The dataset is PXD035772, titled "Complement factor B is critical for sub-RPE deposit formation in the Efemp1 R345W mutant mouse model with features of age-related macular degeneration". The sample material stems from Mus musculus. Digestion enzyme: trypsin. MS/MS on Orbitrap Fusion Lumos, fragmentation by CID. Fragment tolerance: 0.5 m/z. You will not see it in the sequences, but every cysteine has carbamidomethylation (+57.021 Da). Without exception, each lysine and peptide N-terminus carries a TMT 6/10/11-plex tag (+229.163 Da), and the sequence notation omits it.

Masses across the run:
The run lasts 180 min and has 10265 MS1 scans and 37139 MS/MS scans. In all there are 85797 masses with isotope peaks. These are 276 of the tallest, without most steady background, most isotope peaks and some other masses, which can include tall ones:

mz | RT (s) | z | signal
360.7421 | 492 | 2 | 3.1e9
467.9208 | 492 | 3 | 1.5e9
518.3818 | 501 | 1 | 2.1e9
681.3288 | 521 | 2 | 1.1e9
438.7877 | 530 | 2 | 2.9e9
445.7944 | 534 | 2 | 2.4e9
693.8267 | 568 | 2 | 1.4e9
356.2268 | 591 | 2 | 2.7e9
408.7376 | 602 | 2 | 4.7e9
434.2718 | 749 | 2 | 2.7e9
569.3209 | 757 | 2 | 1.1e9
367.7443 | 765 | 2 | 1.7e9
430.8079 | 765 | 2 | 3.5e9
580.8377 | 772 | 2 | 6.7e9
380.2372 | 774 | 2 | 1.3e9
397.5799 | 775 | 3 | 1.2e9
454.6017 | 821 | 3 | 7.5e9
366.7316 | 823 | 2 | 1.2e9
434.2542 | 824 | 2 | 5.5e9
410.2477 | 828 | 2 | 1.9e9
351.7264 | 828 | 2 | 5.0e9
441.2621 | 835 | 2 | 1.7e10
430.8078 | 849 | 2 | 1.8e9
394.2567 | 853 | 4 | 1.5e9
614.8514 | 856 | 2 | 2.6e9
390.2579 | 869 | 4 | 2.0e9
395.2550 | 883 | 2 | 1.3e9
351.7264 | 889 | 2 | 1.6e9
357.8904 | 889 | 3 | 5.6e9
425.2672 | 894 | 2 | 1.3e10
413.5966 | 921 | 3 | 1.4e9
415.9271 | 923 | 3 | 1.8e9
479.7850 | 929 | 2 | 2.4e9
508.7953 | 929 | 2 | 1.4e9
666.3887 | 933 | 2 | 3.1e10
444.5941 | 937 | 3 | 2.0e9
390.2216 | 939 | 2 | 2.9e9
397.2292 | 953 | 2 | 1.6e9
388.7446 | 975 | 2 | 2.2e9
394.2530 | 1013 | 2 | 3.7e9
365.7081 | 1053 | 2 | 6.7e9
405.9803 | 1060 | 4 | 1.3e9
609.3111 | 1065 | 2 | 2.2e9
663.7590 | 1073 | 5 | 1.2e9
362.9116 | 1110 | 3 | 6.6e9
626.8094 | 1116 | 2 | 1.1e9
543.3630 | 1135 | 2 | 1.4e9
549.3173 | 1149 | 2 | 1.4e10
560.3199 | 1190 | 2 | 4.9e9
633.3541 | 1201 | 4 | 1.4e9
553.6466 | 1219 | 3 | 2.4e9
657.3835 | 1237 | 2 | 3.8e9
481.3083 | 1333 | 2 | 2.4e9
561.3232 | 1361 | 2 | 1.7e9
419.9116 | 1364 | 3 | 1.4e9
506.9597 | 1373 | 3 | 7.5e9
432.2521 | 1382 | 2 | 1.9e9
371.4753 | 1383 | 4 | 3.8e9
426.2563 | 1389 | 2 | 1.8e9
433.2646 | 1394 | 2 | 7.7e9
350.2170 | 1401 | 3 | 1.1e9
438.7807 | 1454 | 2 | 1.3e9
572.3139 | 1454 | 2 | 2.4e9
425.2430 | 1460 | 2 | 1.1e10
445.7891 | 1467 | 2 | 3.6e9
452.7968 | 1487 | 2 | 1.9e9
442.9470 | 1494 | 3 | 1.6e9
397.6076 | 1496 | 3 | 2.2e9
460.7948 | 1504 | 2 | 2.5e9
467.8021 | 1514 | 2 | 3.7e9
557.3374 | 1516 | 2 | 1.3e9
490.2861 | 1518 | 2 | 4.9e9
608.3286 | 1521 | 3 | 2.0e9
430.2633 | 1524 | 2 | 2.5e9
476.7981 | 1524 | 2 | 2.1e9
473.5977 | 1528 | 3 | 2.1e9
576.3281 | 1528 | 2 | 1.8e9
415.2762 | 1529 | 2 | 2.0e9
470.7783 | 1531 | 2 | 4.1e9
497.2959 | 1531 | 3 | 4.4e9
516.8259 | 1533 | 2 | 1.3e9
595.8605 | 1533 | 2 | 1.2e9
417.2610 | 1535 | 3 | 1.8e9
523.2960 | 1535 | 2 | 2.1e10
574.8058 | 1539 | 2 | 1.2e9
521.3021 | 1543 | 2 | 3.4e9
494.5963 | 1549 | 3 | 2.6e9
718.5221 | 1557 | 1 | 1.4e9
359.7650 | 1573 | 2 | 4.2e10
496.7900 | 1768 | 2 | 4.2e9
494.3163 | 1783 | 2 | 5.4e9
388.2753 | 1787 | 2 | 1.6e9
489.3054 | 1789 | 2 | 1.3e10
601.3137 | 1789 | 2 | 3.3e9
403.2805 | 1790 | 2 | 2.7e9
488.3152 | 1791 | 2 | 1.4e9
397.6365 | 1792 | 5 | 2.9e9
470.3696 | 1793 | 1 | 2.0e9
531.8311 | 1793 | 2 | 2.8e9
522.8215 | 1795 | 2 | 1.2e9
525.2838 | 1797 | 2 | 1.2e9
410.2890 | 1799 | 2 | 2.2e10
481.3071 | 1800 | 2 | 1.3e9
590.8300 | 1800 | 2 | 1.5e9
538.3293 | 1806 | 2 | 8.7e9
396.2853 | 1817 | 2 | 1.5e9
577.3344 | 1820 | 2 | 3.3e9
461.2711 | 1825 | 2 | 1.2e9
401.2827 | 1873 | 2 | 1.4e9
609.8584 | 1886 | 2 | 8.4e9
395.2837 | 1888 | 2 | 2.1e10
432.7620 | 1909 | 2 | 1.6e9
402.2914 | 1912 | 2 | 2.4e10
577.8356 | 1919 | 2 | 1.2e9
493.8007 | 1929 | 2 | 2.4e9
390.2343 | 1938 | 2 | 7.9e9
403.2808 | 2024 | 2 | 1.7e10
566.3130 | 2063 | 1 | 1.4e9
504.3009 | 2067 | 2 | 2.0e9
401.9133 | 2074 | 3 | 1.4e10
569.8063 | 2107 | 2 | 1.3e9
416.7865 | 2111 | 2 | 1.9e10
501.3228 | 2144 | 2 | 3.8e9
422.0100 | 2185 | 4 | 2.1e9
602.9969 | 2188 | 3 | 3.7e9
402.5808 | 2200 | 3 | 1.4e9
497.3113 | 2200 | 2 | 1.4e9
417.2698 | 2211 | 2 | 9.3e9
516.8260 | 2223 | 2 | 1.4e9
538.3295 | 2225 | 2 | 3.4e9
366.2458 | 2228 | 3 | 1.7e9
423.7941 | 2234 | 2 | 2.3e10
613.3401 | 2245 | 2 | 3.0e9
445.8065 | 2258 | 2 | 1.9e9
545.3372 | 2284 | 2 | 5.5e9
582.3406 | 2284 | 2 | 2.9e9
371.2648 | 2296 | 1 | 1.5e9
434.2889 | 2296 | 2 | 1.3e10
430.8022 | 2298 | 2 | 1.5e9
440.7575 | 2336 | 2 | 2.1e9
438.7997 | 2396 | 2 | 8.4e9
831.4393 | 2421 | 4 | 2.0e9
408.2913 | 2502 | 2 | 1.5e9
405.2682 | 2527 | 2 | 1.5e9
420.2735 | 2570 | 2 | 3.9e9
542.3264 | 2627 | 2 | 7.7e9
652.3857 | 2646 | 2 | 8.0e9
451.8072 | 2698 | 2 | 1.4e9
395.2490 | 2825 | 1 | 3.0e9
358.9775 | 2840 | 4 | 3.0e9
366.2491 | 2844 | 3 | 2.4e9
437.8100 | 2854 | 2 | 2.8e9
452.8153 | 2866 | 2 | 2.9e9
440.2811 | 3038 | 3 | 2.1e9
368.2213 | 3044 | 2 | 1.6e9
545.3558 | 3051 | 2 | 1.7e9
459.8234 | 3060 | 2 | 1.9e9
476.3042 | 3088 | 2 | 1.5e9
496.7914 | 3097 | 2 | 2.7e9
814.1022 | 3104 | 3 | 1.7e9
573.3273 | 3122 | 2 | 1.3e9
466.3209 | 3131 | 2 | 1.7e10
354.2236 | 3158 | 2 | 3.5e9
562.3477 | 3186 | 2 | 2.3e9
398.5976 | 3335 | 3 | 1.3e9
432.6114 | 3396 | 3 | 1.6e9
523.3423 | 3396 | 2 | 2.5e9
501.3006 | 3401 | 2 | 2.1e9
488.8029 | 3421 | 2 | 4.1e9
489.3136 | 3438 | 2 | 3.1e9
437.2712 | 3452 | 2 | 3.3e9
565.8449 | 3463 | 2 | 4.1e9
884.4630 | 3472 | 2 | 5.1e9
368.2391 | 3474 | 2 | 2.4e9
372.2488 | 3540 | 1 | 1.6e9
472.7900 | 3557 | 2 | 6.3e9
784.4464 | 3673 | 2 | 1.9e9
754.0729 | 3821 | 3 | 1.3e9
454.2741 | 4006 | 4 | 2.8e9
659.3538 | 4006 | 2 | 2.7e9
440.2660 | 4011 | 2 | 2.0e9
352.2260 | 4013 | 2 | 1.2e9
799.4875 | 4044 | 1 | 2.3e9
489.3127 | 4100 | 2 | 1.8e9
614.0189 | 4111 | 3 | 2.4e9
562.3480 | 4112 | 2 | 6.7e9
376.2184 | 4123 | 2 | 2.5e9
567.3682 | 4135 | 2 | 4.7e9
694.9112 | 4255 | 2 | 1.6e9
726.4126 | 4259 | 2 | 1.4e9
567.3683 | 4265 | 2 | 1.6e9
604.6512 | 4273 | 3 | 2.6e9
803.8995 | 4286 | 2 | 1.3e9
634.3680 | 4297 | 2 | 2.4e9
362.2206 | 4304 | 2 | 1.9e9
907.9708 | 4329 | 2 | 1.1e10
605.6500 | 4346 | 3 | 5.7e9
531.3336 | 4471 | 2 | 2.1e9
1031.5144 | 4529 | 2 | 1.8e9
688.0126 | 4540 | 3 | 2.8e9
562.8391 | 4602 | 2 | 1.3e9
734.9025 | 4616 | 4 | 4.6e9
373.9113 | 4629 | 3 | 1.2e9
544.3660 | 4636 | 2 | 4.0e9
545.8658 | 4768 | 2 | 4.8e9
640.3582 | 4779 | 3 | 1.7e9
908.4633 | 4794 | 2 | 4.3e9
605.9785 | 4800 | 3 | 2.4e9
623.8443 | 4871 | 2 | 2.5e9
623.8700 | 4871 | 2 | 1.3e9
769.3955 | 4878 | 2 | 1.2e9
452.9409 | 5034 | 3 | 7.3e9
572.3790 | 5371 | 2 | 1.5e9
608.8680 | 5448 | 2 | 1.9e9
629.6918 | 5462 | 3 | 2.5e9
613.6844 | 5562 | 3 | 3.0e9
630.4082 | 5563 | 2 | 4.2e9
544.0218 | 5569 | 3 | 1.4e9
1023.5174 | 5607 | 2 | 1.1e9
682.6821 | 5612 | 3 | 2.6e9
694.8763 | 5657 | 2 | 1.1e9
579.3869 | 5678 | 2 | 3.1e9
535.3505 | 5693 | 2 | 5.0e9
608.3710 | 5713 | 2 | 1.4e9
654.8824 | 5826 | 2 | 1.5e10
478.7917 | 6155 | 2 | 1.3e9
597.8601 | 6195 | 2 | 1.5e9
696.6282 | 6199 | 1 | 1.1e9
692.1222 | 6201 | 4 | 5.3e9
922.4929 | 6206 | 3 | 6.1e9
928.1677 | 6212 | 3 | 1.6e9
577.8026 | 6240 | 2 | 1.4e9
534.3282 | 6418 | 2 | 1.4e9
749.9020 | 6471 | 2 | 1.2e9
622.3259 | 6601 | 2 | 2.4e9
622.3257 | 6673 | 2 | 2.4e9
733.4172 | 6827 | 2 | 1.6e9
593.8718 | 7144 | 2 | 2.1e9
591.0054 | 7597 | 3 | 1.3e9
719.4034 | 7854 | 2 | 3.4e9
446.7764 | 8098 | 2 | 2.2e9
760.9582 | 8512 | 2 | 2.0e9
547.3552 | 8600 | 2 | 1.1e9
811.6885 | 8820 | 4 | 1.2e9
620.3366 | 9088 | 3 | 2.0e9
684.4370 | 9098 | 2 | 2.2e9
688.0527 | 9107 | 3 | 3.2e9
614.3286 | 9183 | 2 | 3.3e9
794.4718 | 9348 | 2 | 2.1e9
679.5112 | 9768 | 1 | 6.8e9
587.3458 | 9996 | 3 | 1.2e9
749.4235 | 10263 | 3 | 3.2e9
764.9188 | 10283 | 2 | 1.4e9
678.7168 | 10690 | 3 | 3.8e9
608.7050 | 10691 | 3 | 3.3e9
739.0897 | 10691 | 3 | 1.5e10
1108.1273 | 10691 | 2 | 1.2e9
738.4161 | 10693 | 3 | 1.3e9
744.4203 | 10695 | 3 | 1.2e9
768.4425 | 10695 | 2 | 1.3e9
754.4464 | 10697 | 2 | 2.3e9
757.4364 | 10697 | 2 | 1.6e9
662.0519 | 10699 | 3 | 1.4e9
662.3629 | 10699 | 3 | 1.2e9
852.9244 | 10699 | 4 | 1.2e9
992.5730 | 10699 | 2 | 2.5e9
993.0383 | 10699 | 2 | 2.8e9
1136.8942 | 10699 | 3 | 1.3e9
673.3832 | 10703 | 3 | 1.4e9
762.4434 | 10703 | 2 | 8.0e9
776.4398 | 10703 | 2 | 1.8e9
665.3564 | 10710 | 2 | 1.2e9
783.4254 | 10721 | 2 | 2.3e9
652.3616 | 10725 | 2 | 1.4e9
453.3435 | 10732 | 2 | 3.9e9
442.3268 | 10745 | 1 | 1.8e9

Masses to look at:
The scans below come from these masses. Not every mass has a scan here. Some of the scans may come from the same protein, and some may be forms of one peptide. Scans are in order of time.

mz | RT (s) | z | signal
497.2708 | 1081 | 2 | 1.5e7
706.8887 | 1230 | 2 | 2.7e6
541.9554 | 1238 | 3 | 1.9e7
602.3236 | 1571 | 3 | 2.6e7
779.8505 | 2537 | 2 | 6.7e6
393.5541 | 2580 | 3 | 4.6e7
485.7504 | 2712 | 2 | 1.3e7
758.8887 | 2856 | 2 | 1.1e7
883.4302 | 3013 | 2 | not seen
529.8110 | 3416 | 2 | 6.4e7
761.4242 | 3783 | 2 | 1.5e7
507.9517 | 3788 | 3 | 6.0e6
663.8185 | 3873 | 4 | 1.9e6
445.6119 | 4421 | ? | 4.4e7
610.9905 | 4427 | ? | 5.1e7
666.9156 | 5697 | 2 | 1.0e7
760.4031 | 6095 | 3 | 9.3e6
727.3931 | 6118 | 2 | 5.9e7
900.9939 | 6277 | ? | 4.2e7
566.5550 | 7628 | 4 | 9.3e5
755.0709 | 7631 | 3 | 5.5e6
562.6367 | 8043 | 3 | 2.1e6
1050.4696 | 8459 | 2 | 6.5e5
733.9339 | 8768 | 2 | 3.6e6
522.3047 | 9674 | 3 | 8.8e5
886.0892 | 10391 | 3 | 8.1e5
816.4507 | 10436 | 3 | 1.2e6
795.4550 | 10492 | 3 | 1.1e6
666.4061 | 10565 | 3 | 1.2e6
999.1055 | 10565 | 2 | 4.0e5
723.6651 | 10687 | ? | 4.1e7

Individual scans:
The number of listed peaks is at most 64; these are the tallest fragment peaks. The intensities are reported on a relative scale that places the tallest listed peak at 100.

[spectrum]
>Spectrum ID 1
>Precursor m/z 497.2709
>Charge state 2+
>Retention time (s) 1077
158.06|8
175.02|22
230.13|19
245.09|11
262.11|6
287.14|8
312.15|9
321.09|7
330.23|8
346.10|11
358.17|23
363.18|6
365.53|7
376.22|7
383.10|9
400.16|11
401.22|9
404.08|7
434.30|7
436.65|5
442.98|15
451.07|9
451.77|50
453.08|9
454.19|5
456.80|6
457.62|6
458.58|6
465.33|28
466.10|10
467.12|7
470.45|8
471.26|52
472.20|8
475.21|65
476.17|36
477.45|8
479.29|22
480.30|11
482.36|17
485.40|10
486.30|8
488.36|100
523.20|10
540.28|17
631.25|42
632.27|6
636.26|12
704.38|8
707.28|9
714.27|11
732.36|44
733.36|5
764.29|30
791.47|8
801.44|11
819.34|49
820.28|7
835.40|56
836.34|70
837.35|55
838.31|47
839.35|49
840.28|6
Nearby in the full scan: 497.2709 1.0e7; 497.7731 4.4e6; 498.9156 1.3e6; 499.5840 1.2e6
Putative peptide: GAICTSR - 99%
Ions assigned: y1 (175.02), y2 (262.11), y3 (363.18), y4 (523.20), y5 (636.26), y6 (707.28), b1 (287.14), b2 (358.17), b3 (471.26), b4 (631.25), b5 (732.36), b6 (819.34), y1-NH3 (158.06), y2-NH3 (245.09), y3-NH3 (346.10), b5-H2O (714.27), b6-H2O (801.44), a2 (330.23), a5 (704.38), a6 (791.47), precursor-H2O 2+ (488.36), b3 isotope (472.20), b4 isotope (632.27), b5 isotope (733.36), b6 isotope (820.28)

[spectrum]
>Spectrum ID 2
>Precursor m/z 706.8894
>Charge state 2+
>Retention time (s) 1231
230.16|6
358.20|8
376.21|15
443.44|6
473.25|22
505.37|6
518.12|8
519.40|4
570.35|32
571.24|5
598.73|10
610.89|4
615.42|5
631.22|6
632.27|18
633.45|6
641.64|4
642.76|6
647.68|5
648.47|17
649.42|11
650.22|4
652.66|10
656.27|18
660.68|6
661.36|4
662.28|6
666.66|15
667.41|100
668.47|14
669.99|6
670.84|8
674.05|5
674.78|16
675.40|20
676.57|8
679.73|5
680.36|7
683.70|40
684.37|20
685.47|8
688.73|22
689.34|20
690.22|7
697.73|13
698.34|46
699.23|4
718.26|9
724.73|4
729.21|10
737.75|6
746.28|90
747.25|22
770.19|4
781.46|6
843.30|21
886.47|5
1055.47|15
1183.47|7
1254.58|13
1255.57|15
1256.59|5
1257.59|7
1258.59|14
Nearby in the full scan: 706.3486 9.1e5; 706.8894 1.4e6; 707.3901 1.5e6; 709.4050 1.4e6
Putative peptide: QCNNPPPK - 99%
Ions assigned: y1 (376.21), y2 (473.25), y3 (570.35), y4 (667.41), y5 (781.46), y7 (1055.47), b1 (358.20), b2 (518.12), b3 (632.27), b4 (746.28), b5 (843.30), b4-NH3 (729.21), a4 (718.26), precursor-H2O 2+ (697.73), y3 isotope (571.24), b3 isotope (633.45), y4 isotope (668.47), b4 isotope (747.25)

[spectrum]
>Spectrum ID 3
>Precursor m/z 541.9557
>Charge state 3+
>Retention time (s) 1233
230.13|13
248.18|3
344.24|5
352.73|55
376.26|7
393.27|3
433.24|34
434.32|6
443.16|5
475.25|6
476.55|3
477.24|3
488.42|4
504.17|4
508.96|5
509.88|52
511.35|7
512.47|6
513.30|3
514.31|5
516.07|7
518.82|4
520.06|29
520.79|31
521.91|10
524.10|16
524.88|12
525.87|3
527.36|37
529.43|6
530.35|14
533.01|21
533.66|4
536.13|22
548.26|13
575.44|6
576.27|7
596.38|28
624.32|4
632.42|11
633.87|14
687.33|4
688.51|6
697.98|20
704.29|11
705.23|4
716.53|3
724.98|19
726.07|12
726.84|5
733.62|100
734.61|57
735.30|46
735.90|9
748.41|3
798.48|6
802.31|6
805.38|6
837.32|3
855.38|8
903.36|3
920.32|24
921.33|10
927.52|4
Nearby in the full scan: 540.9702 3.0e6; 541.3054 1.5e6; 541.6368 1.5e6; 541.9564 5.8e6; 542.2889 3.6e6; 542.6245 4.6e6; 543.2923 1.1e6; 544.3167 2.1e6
Putative peptide: MNTQTDRDGK - 99%
Ions assigned: y1 (376.26), y2 (433.24), y3 (548.26), y9 2+ (632.42), b2 (475.25), b3 (576.27), b5 (805.38), b8 2+ (596.38), y4 2+ or b4 2+ (352.73), b4 or y4 (704.29), b6 or y6 (920.32), precursor-H2O 3+ (536.13), y2 isotope (434.32)

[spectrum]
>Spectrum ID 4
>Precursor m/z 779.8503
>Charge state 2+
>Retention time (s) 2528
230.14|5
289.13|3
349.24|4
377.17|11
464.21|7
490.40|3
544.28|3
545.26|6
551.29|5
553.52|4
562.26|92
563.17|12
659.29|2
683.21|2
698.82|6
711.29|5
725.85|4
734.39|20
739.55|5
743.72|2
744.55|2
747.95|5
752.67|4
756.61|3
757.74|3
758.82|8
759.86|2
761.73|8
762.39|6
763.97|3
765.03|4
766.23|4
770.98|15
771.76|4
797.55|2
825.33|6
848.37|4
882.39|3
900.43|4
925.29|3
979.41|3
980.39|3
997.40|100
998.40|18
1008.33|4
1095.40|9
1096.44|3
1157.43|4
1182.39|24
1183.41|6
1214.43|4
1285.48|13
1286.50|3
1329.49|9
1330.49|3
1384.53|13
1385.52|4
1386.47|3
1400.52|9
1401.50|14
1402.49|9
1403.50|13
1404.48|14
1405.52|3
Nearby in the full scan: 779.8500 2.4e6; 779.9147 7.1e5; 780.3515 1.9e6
Putative peptide: FSSCNGDCGAVR - 99%
Ions assigned: y5 (562.26), y7 (734.39), y8 (848.37), y9 (1008.33), y10 (1095.40), y11 (1182.39), b1 (377.17), b2 (464.21), b3 (551.29), b4 (711.29), b5 (825.33), b6 (882.39), b7 (997.40), b8 (1157.43), b9 (1214.43), b10 (1285.48), b11 (1384.53), y5-H2O (544.28), y5-NH3 (545.26), y6-H2O (659.29), b7-H2O (979.41), b7-NH3 (980.39), a1 (349.24), a4 (683.21), precursor-H2O 2+ (770.98), y5 isotope (563.17), b7 isotope (998.40), y10 isotope (1096.44), y11 isotope (1183.41), b10 isotope (1286.50), b11 isotope (1385.52)

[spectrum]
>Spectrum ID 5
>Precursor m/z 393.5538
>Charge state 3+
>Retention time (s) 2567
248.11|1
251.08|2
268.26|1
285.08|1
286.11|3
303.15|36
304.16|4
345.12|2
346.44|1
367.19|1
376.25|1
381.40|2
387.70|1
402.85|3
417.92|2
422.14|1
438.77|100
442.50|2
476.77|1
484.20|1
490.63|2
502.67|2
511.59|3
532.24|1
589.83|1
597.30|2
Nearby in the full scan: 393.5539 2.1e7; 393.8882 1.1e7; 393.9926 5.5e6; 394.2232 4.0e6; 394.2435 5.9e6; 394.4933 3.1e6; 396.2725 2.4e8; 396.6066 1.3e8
Putative peptide: DRLFDQR - 99%
Ions assigned: y2 (303.15), b5 2+ (438.77), b6 2+ (502.67), y2-NH3 (286.11)

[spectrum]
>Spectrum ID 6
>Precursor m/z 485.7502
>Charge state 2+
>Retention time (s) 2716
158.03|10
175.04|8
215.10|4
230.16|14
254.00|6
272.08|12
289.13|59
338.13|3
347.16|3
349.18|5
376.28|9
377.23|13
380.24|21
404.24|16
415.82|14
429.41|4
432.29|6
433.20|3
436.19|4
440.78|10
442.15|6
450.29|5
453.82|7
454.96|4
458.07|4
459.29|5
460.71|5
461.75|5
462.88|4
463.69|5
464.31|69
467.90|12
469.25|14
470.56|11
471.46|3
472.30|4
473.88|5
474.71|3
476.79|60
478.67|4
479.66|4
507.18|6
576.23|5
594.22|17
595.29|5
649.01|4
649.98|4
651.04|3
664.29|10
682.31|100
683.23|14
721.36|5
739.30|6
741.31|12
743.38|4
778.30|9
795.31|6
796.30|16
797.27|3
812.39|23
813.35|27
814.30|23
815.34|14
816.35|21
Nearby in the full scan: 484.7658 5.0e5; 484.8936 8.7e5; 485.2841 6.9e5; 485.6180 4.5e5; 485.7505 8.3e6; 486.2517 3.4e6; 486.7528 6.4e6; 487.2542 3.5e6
Putative peptide: no peptide assigned

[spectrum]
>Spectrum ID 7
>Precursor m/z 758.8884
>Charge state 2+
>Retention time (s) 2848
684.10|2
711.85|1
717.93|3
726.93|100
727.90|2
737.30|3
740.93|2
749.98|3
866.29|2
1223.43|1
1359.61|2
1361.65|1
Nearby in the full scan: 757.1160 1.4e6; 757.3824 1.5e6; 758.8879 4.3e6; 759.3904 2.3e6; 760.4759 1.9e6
Putative peptide: SFSGEEM[Oxidation]QK - 55%
Ions assigned: b5 (737.30), precursor-H2O 2+ (749.98)

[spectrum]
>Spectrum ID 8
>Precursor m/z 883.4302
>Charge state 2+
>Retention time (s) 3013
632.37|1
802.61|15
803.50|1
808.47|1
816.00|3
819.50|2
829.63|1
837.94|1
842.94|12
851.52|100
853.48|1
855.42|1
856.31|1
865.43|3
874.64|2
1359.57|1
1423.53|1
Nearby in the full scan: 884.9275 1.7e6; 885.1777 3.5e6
Putative peptide: LCENGNM[Oxidation]NNVVTR - 90%
Ions assigned: precursor-H2O 2+ (874.64)

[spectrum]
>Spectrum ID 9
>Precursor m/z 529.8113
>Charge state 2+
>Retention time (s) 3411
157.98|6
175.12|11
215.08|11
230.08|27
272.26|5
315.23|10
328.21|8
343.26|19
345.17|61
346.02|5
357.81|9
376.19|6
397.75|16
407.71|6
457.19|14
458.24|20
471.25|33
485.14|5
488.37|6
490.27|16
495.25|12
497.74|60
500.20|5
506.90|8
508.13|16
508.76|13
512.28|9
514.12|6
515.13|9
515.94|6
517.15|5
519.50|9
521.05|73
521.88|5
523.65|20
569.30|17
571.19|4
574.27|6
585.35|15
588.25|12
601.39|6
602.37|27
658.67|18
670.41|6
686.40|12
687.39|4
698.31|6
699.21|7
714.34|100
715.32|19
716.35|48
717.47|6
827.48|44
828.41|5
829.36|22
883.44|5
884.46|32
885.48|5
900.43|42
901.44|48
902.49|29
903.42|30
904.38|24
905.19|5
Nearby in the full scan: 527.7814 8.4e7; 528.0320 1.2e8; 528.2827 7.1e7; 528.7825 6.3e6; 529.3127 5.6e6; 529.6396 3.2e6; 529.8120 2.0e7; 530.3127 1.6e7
Putative peptide: LQNELGR - 99%
Ions assigned: y1 (175.12), y3 (345.17), y5 (588.25), y6 (716.35), b1 (343.26), b2 (471.25), b3 (585.35), b4 (714.34), b5 (827.48), b6 (884.46), y1-NH3 (157.98), y2-NH3 (215.08), y3-NH3 (328.21), y4-NH3 (457.19), y5-NH3 (571.19), y6-H2O (698.31), y6-NH3 (699.21), a1 (315.23), a4 (686.40), precursor-H2O 2+ (521.05), b4 isotope (715.32), y6 isotope (717.47), b5 isotope (828.41), b6 isotope (885.48)

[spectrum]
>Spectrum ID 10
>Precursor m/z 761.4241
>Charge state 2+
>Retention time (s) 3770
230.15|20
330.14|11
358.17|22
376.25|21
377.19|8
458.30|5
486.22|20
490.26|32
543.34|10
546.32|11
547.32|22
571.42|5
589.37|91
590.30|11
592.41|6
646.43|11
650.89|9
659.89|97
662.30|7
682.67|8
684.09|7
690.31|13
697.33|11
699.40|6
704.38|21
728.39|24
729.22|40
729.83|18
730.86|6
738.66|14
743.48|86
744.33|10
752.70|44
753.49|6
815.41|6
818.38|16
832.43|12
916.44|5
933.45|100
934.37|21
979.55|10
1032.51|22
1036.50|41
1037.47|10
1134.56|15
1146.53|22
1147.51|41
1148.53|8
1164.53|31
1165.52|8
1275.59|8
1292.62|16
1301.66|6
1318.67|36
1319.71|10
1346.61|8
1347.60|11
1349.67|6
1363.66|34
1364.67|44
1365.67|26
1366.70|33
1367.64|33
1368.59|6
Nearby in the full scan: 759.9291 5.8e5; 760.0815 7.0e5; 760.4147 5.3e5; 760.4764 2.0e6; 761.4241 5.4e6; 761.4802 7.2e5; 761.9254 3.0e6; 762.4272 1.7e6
Putative peptide: QQGFQDVNK - 99%
Ions assigned: y1 (376.25), y2 (490.26), y3 (589.37), y4 (704.38), y5 (832.43), y6 (979.55), y7 (1036.50), y8 (1164.53), b1 (358.17), b2 (486.22), b3 (543.34), b4 (690.31), b5 (818.38), b6 (933.45), b7 (1032.51), b8 (1146.53), y3-H2O (571.42), y5-NH3 (815.41), b6-NH3 (916.44), a1 (330.14), a2 (458.30), a4 (662.30), precursor-H2O 2+ (752.70), y3 isotope (590.30), b6 isotope (934.37), y7 isotope (1037.47), y8 isotope (1165.52)

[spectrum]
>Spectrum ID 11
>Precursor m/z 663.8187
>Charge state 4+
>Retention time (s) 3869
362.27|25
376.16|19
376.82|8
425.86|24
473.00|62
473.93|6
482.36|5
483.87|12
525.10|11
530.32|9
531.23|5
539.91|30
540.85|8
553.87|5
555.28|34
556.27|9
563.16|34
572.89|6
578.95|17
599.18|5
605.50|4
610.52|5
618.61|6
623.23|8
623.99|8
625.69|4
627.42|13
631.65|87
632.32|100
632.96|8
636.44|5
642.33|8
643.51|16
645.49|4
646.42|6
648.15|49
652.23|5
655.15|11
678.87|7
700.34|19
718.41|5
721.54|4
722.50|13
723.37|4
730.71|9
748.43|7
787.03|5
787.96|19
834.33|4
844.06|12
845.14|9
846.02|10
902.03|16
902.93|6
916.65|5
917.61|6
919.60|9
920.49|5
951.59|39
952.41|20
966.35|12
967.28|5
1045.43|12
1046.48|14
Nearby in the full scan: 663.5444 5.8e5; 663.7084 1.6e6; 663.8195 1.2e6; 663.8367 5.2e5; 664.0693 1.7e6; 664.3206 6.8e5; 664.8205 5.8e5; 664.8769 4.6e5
Putative peptide: TSHPVVIDMPEHNPGQM[Oxidation]GGTM[Oxidation]R - 98%
Ions assigned: y9 (966.35), y9 2+ (483.87), y13 2+ (722.50), y14 2+ (787.96), y16 2+ (902.03), y17 2+ (951.59), b3 (555.28), b4 (652.23), b5 2+ (376.16), b6 2+ (425.86), b8 2+ (539.91), b9 2+ (605.50), b11 2+ (718.41), b12 2+ (787.03), b12 3+ (525.10), b13 2+ (844.06), b13 3+ (563.16), b3 isotope (556.27), y9 isotope (967.28)

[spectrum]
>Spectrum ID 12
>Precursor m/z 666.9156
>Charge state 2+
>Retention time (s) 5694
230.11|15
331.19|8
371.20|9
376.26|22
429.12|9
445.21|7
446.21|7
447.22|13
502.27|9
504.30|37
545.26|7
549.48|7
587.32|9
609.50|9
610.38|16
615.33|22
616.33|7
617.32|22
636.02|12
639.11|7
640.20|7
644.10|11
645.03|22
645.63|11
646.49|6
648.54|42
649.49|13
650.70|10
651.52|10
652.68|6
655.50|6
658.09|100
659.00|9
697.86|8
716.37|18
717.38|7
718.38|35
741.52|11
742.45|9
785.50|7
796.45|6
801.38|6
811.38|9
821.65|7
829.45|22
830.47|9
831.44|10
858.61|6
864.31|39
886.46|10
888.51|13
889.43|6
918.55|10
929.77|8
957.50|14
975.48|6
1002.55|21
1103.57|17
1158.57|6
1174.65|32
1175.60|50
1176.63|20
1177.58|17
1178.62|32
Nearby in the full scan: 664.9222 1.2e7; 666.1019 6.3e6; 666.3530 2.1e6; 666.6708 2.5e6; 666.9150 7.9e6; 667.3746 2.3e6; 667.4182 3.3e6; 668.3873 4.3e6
Putative peptide: TNGLTLGAK - 99%
Ions assigned: y1 (376.26), y2 (447.22), y3 (504.30), y4 (617.32), y5 (718.38), y6 (831.44), y7 (888.51), y8 (1002.55), b1 (331.19), b2 (445.21), b3 (502.27), b4 (615.33), b5 (716.37), b6 (829.45), b7 (886.46), b8 (957.50), b6-H2O (811.38), a4 (587.32), a6 (801.38), precursor-H2O 2+ (658.09), b4 isotope (616.33), b5 isotope (717.38), b6 isotope (830.47), y7 isotope (889.43)

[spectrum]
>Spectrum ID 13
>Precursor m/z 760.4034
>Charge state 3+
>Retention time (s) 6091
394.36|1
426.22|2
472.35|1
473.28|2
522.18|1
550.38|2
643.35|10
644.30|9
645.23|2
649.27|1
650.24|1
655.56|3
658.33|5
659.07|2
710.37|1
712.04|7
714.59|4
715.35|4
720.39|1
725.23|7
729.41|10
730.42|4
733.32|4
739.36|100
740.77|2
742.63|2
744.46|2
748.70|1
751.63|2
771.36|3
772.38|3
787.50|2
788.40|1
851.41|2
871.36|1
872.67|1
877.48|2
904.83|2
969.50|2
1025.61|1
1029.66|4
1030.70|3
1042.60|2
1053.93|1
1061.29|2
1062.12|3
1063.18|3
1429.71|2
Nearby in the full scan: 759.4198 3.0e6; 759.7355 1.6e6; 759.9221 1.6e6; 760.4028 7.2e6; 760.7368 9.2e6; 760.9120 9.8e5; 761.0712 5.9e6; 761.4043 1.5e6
Putative peptide: LEAVDREGSELPGM[Oxidation]SSK - 85%
Ions assigned: y6 (851.41), y6 2+ (426.22), b10 2+ (658.33), b5-H2O (739.36), a5 (729.41)

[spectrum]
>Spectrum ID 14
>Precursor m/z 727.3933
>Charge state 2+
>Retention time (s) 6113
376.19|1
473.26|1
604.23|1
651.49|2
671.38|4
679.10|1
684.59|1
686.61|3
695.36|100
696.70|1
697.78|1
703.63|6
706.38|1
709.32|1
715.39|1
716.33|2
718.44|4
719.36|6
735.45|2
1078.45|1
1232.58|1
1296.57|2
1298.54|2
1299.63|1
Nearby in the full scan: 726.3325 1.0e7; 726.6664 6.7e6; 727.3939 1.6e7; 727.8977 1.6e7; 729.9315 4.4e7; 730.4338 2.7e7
Putative peptide: NEMDVM[Oxidation]IK - 85%
Ions assigned: b2 (473.26), b3 (604.23), b4 (719.36), b7 (1078.45)

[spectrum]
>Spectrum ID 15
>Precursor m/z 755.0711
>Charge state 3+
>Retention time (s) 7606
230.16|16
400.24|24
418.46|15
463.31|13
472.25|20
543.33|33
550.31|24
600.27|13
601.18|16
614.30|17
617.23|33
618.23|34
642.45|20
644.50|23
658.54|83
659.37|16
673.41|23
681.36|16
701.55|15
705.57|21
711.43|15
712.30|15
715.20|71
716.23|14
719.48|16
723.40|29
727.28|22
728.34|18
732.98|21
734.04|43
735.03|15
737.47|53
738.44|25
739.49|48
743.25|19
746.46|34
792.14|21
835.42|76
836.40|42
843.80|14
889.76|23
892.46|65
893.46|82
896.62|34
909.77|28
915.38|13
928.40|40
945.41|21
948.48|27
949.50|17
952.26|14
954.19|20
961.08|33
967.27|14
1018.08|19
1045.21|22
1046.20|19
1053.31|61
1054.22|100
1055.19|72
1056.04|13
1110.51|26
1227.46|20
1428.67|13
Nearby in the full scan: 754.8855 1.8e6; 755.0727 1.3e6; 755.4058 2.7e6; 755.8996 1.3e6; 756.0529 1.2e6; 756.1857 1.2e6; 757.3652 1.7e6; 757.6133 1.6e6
Against scan 13, this peptide measures about 16.00 Da lighter. Recurring here: scan 13's b10 2+. Shifted by that mass, divided by the ion's charge: scan 13's y6 to 835.42, y6 2+ to 418.46.
Putative peptide: LEAVDREGSELPGMSSK - 99%
Ions assigned: y2 (463.31), y4 (681.36), y6 (835.42), y6 2+ (418.46), y7 (948.48), y15 2+ (896.62), y16 2+ (961.08), b2 (472.25), b3 (543.33), b4 (642.45), b10 2+ (658.54), b11 (1428.67), b11 2+ (715.20), b13 2+ (792.14), b5-H2O (739.49), y3 or b8 2+ (550.31), y6 isotope (836.40), y7 isotope (949.50)

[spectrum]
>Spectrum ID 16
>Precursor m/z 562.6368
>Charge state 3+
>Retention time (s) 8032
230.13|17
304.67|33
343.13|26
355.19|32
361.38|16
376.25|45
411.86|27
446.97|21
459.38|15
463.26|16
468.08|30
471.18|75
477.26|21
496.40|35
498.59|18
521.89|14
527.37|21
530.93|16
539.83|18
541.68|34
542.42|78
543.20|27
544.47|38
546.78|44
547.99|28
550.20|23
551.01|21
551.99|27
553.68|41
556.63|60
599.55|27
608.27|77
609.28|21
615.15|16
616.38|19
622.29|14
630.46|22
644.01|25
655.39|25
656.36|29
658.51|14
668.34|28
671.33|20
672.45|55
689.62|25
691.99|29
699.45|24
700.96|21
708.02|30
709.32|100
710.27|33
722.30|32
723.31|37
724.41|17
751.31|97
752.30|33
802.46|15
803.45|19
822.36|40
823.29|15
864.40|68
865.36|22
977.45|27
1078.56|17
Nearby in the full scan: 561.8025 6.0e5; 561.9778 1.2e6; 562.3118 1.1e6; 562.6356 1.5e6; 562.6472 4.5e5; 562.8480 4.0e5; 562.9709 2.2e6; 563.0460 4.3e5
Putative peptide: MFNELLTHQAPR - 99%
Ions assigned: y3 (343.13), y4 (471.18), y5 (608.27), y5 2+ (304.67), y6 (709.32), y6 2+ (355.19), y7 (822.36), y7 2+ (411.86), y8 2+ (468.08), b3 (622.29), b4 (751.31), b5 (864.40), b6 (977.45), b7 (1078.56), b7 2+ (539.83), b9 2+ (672.45), b10 2+ (708.02), y8-H2O 2+ (459.38), b7-H2O 2+ (530.93), precursor-H2O 3+ (556.63), y5 isotope (609.28), y6 isotope (710.27), b4 isotope (752.30), y7 isotope (823.29), b5 isotope (865.36)

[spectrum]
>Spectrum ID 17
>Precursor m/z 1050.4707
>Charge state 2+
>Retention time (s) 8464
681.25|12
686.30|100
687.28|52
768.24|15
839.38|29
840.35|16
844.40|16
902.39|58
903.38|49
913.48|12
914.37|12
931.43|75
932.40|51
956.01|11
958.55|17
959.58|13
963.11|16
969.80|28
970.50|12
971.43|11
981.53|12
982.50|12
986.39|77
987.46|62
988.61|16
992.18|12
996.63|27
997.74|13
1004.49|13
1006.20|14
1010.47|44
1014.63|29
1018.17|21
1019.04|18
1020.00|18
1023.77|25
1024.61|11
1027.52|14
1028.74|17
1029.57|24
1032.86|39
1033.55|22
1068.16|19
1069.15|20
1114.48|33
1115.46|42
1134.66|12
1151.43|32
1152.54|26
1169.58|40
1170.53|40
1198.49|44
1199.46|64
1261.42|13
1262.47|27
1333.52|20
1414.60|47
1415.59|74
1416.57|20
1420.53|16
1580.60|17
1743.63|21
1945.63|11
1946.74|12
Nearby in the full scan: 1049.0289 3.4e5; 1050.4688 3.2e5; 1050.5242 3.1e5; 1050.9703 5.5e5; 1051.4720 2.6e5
Putative peptide: QYCSAFPDTDGYFGSR - 90%
Ions assigned: y6 (686.30), y8 (902.39), y10 (1114.48), y11 (1261.42), b3 (681.25), b4 (768.24), b5 (839.38), b6 (986.39), b8 (1198.49), b10 (1414.60), y6 isotope (687.28), b5 isotope (840.35)

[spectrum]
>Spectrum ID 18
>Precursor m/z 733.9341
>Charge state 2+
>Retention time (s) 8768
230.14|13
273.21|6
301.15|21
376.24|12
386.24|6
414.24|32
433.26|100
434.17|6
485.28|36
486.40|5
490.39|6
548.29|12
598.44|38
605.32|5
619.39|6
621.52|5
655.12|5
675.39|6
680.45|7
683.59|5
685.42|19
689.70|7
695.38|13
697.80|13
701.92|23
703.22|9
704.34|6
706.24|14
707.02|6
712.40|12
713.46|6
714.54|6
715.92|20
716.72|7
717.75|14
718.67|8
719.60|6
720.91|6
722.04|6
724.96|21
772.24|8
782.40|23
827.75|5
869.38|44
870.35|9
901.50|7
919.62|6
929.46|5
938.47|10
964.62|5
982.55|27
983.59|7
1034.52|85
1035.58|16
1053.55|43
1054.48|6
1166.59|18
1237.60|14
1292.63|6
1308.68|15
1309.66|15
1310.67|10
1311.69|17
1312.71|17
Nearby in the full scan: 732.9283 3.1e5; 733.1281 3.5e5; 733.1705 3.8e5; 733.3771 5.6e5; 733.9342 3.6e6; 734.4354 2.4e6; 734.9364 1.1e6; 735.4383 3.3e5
Putative peptide: AIALSSFDGK - 99%
Ions assigned: y1 (376.24), y2 (433.26), y3 (548.29), y4 (695.38), y5 (782.40), y6 (869.38), y7 (982.55), y8 (1053.55), y9 (1166.59), b1 (301.15), b2 (414.24), b3 (485.28), b4 (598.44), b5 (685.42), b7 (919.62), b8 (1034.52), y7-H2O (964.62), b7-H2O (901.50), a1 (273.21), a2 (386.24), precursor-H2O 2+ (724.96), y2 isotope (434.17), b3 isotope (486.40), y6 isotope (870.35), y7 isotope (983.59), b8 isotope (1035.58), y8 isotope (1054.48)

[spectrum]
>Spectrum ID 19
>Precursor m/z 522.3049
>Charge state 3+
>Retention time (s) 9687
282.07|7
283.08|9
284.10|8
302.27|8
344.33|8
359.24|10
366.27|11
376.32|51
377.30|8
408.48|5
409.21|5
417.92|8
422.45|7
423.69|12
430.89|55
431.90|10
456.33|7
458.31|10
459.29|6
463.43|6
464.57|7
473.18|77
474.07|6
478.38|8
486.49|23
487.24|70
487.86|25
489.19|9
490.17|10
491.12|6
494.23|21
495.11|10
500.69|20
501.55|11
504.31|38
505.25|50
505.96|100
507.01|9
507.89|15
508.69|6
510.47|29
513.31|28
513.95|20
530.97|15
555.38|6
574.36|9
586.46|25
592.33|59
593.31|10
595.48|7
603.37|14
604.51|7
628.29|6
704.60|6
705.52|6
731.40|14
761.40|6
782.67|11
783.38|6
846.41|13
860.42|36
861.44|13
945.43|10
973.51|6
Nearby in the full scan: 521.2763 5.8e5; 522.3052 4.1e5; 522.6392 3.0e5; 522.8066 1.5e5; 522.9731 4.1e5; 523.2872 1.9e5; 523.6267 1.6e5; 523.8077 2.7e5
Putative peptide: M[Oxidation]LLQELSEK - 99%
Ions assigned: y1 (376.32), y2 (505.25), y3 (592.33), y4 (705.52), y5 2+ (417.92), b2 (490.17), b3 (603.37), b4 (731.40), b4 2+ (366.27), b5 (860.42), b5 2+ (430.89), b6 (973.51), b6 2+ (487.24), b7 2+ (530.97), y1-NH3 (359.24), y3-H2O (574.36), y4-H2O 2+ (344.33), b6-H2O 2+ (478.38), y1 isotope (377.30), y3 isotope (593.31), b3 isotope (604.51), b5 isotope (861.44)

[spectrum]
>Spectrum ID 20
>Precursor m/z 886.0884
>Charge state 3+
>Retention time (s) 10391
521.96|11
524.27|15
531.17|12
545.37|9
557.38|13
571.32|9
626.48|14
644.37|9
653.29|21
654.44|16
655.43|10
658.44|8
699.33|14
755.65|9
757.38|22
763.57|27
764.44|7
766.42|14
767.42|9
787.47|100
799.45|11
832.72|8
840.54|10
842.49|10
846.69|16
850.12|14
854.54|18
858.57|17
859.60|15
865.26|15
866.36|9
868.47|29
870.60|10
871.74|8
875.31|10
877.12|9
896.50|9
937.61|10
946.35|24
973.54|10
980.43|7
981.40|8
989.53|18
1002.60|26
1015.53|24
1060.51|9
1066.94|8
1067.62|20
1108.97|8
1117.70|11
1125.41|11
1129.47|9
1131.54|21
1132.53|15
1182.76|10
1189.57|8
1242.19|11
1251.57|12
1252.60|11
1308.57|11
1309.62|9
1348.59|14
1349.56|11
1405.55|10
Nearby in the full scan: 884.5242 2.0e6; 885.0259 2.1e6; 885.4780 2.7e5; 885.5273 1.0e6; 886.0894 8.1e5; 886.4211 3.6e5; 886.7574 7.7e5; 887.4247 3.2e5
Putative peptide: IEVGACNSAGCGPSSDVIETFTR - 99%
Ions assigned: y4 (524.27), y5 (653.29), y6 (766.42), y8 (980.43), y11 (1251.57), y11 2+ (626.48), y12 (1308.57), y14 2+ (763.57), y16 2+ (842.49), b3 (571.32), b5 (699.33), b7 (973.54), b8 (1060.51), b9 (1131.54), b11 (1348.59), b12 (1405.55), b16 2+ (896.50), b18 2+ (1002.60), b19 2+ (1066.94), b20 2+ (1117.70), y6 isotope (767.42), b9 isotope (1132.53), y11 isotope (1252.60), y12 isotope (1309.62), b11 isotope (1349.56)

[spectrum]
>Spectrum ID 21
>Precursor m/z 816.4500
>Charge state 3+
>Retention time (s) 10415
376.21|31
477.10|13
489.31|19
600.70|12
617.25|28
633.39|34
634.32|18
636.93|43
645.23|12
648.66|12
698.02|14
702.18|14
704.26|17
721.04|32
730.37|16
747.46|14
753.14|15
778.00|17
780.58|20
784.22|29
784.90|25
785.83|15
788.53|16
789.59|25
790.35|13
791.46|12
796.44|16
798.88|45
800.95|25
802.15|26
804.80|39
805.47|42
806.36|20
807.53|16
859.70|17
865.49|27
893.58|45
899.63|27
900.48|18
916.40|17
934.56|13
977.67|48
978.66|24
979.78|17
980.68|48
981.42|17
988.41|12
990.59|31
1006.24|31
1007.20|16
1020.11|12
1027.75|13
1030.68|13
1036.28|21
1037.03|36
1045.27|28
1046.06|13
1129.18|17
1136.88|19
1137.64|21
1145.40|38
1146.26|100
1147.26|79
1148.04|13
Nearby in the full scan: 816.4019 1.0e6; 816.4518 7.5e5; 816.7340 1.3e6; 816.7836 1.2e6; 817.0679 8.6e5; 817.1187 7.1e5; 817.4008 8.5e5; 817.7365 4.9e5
Putative peptide: EEELSALRDQLESTQIK - 99%
Ions assigned: y1 (376.21), y2 (489.31), y5 (805.47), y6 (934.56), y11 2+ (780.58), y13 2+ (859.70), y15 2+ (980.68), y16 2+ (1045.27), b4 (730.37), b9 2+ (636.93), b13 2+ (865.49), b16 2+ (1037.03), b3 or y3 (617.25), y5 isotope (806.36)

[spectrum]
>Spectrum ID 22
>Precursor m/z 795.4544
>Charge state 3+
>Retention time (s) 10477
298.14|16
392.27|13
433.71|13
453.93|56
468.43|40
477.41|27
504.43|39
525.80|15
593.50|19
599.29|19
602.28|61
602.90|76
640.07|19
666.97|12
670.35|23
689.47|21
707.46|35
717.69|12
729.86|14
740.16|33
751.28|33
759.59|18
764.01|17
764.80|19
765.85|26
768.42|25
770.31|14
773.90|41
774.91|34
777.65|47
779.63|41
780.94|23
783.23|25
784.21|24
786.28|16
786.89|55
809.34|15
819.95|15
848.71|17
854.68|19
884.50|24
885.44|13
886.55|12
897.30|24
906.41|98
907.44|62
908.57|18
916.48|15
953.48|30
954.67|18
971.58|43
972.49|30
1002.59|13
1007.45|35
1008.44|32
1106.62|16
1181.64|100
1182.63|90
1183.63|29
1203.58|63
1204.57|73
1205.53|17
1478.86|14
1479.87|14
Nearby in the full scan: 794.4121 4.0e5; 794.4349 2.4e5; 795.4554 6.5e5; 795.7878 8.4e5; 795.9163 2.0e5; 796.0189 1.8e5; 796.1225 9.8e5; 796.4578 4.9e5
Putative peptide: IQQALTSPLPVTPPLEGTHR - 99%
Ions assigned: y7 (809.34), y8 (906.41), y8 2+ (453.93), y9 (1007.45), y9 2+ (504.43), y10 (1106.62), y11 (1203.58), y11 2+ (602.28), y13 2+ (707.46), y14 2+ (751.28), b4 (670.35), b5 2+ (392.27), b6 (884.50), b7 (971.58), b9 (1181.64), b10 2+ (640.07), b11 2+ (689.47), b12 (1478.86), b12 2+ (740.16), y11-H2O 2+ (593.50), b7-H2O (953.48), b13-H2O 2+ (779.63), b3 or y5 (599.29), b6 isotope (885.44), y8 isotope (907.44), b7-H2O isotope (954.67), b7 isotope (972.49), b9 isotope (1182.63), b12 isotope (1479.87)

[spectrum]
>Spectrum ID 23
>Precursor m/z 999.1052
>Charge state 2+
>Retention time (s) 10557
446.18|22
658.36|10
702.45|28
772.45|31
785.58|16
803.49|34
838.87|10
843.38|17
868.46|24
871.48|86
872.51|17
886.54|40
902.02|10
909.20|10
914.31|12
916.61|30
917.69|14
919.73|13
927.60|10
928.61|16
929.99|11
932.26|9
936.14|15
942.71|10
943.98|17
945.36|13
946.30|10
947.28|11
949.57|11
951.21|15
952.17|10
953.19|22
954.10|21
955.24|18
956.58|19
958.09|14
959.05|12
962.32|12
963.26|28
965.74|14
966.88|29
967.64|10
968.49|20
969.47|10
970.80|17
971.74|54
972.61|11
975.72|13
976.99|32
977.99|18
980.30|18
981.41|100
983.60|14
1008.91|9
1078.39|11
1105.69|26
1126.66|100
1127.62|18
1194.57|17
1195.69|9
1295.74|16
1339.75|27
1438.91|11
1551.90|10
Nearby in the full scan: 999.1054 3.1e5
Putative peptide: TDIVGGVPIITPTQK - 99%
Ions assigned: y4 (702.45), y5 (803.49), y6 (916.61), y8 (1126.66), y11 (1339.75), y12 (1438.91), y13 (1551.90), b2 (446.18), b4 (658.36), b6 (772.45), b7 (871.48), b8 (968.49), b10 (1194.57), b11 (1295.74), b7 isotope (872.51), y6 isotope (917.69), b8 isotope (969.47), y8 isotope (1127.62), b10 isotope (1195.69)

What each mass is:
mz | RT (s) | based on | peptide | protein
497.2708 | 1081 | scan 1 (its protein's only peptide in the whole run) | GAICTSR | Ntn4 (rests on one peptide)
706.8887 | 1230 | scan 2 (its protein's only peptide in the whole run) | QCNNPPPK | C8a (rests on one peptide)
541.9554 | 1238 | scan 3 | MNTQTDRDGK | Scel
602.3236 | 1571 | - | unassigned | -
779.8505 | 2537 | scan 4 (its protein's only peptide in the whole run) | FSSCNGDCGAVR | Thsd7a (rests on one peptide)
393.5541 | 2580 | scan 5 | DRLFDQR | Fkbp4
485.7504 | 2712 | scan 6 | unassigned | -
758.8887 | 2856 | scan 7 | SFSGEEM[Oxidation]QK (uncertain) | Fkbp4, if the peptide is right
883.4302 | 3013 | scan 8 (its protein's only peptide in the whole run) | LCENGNM[Oxidation]NNVVTR | Usp15 (rests on one peptide)
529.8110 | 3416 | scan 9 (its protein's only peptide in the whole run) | LQNELGR | Lss (rests on one peptide)
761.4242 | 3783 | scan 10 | QQGFQDVNK | Scel
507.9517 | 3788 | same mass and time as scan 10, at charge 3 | QQGFQDVNK | Scel
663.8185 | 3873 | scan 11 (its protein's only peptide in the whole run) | TSHPVVIDMPEHNPGQM[Oxidation]GGTM[Oxidation]R | Ctps1 (rests on one peptide)
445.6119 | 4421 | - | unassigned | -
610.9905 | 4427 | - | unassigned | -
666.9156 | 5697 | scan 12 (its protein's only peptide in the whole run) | TNGLTLGAK | Pfn2 (rests on one peptide)
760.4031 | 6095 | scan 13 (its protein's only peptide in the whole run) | LEAVDREGSELPGM[Oxidation]SSK | Impg1 (rests on one peptide)
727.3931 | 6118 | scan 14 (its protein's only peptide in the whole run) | NEMDVM[Oxidation]IK | Impa1 (rests on one peptide)
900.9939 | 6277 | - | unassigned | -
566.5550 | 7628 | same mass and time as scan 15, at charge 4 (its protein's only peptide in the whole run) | LEAVDREGSELPGMSSK | Impg1 (rests on one peptide)
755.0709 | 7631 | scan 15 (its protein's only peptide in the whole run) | LEAVDREGSELPGMSSK | Impg1 (rests on one peptide)
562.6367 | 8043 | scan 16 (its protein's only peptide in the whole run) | MFNELLTHQAPR | Hpgds (rests on one peptide)
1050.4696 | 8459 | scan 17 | QYCSAFPDTDGYFGSR | Pcif1
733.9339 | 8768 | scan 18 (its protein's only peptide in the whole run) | AIALSSFDGK | Tulp1 (rests on one peptide)
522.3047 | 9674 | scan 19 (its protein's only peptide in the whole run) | M[Oxidation]LLQELSEK | Optn (rests on one peptide)
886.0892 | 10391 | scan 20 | IEVGACNSAGCGPSSDVIETFTR | Cntn1
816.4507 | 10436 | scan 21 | EEELSALRDQLESTQIK | Hip1
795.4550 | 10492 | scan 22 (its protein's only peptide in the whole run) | IQQALTSPLPVTPPLEGTHR | Phactr4 (rests on one peptide)
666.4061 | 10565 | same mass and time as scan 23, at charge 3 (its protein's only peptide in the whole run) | TDIVGGVPIITPTQK | Plekha1 (rests on one peptide)
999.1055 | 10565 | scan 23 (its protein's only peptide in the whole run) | TDIVGGVPIITPTQK | Plekha1 (rests on one peptide)
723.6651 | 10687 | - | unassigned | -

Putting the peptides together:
- Scans 3 and 10: 2 peptides of Sciellin (Scel, Q9EQG3). These scans cover residues 26-34 and 271-280 of its 652 residues.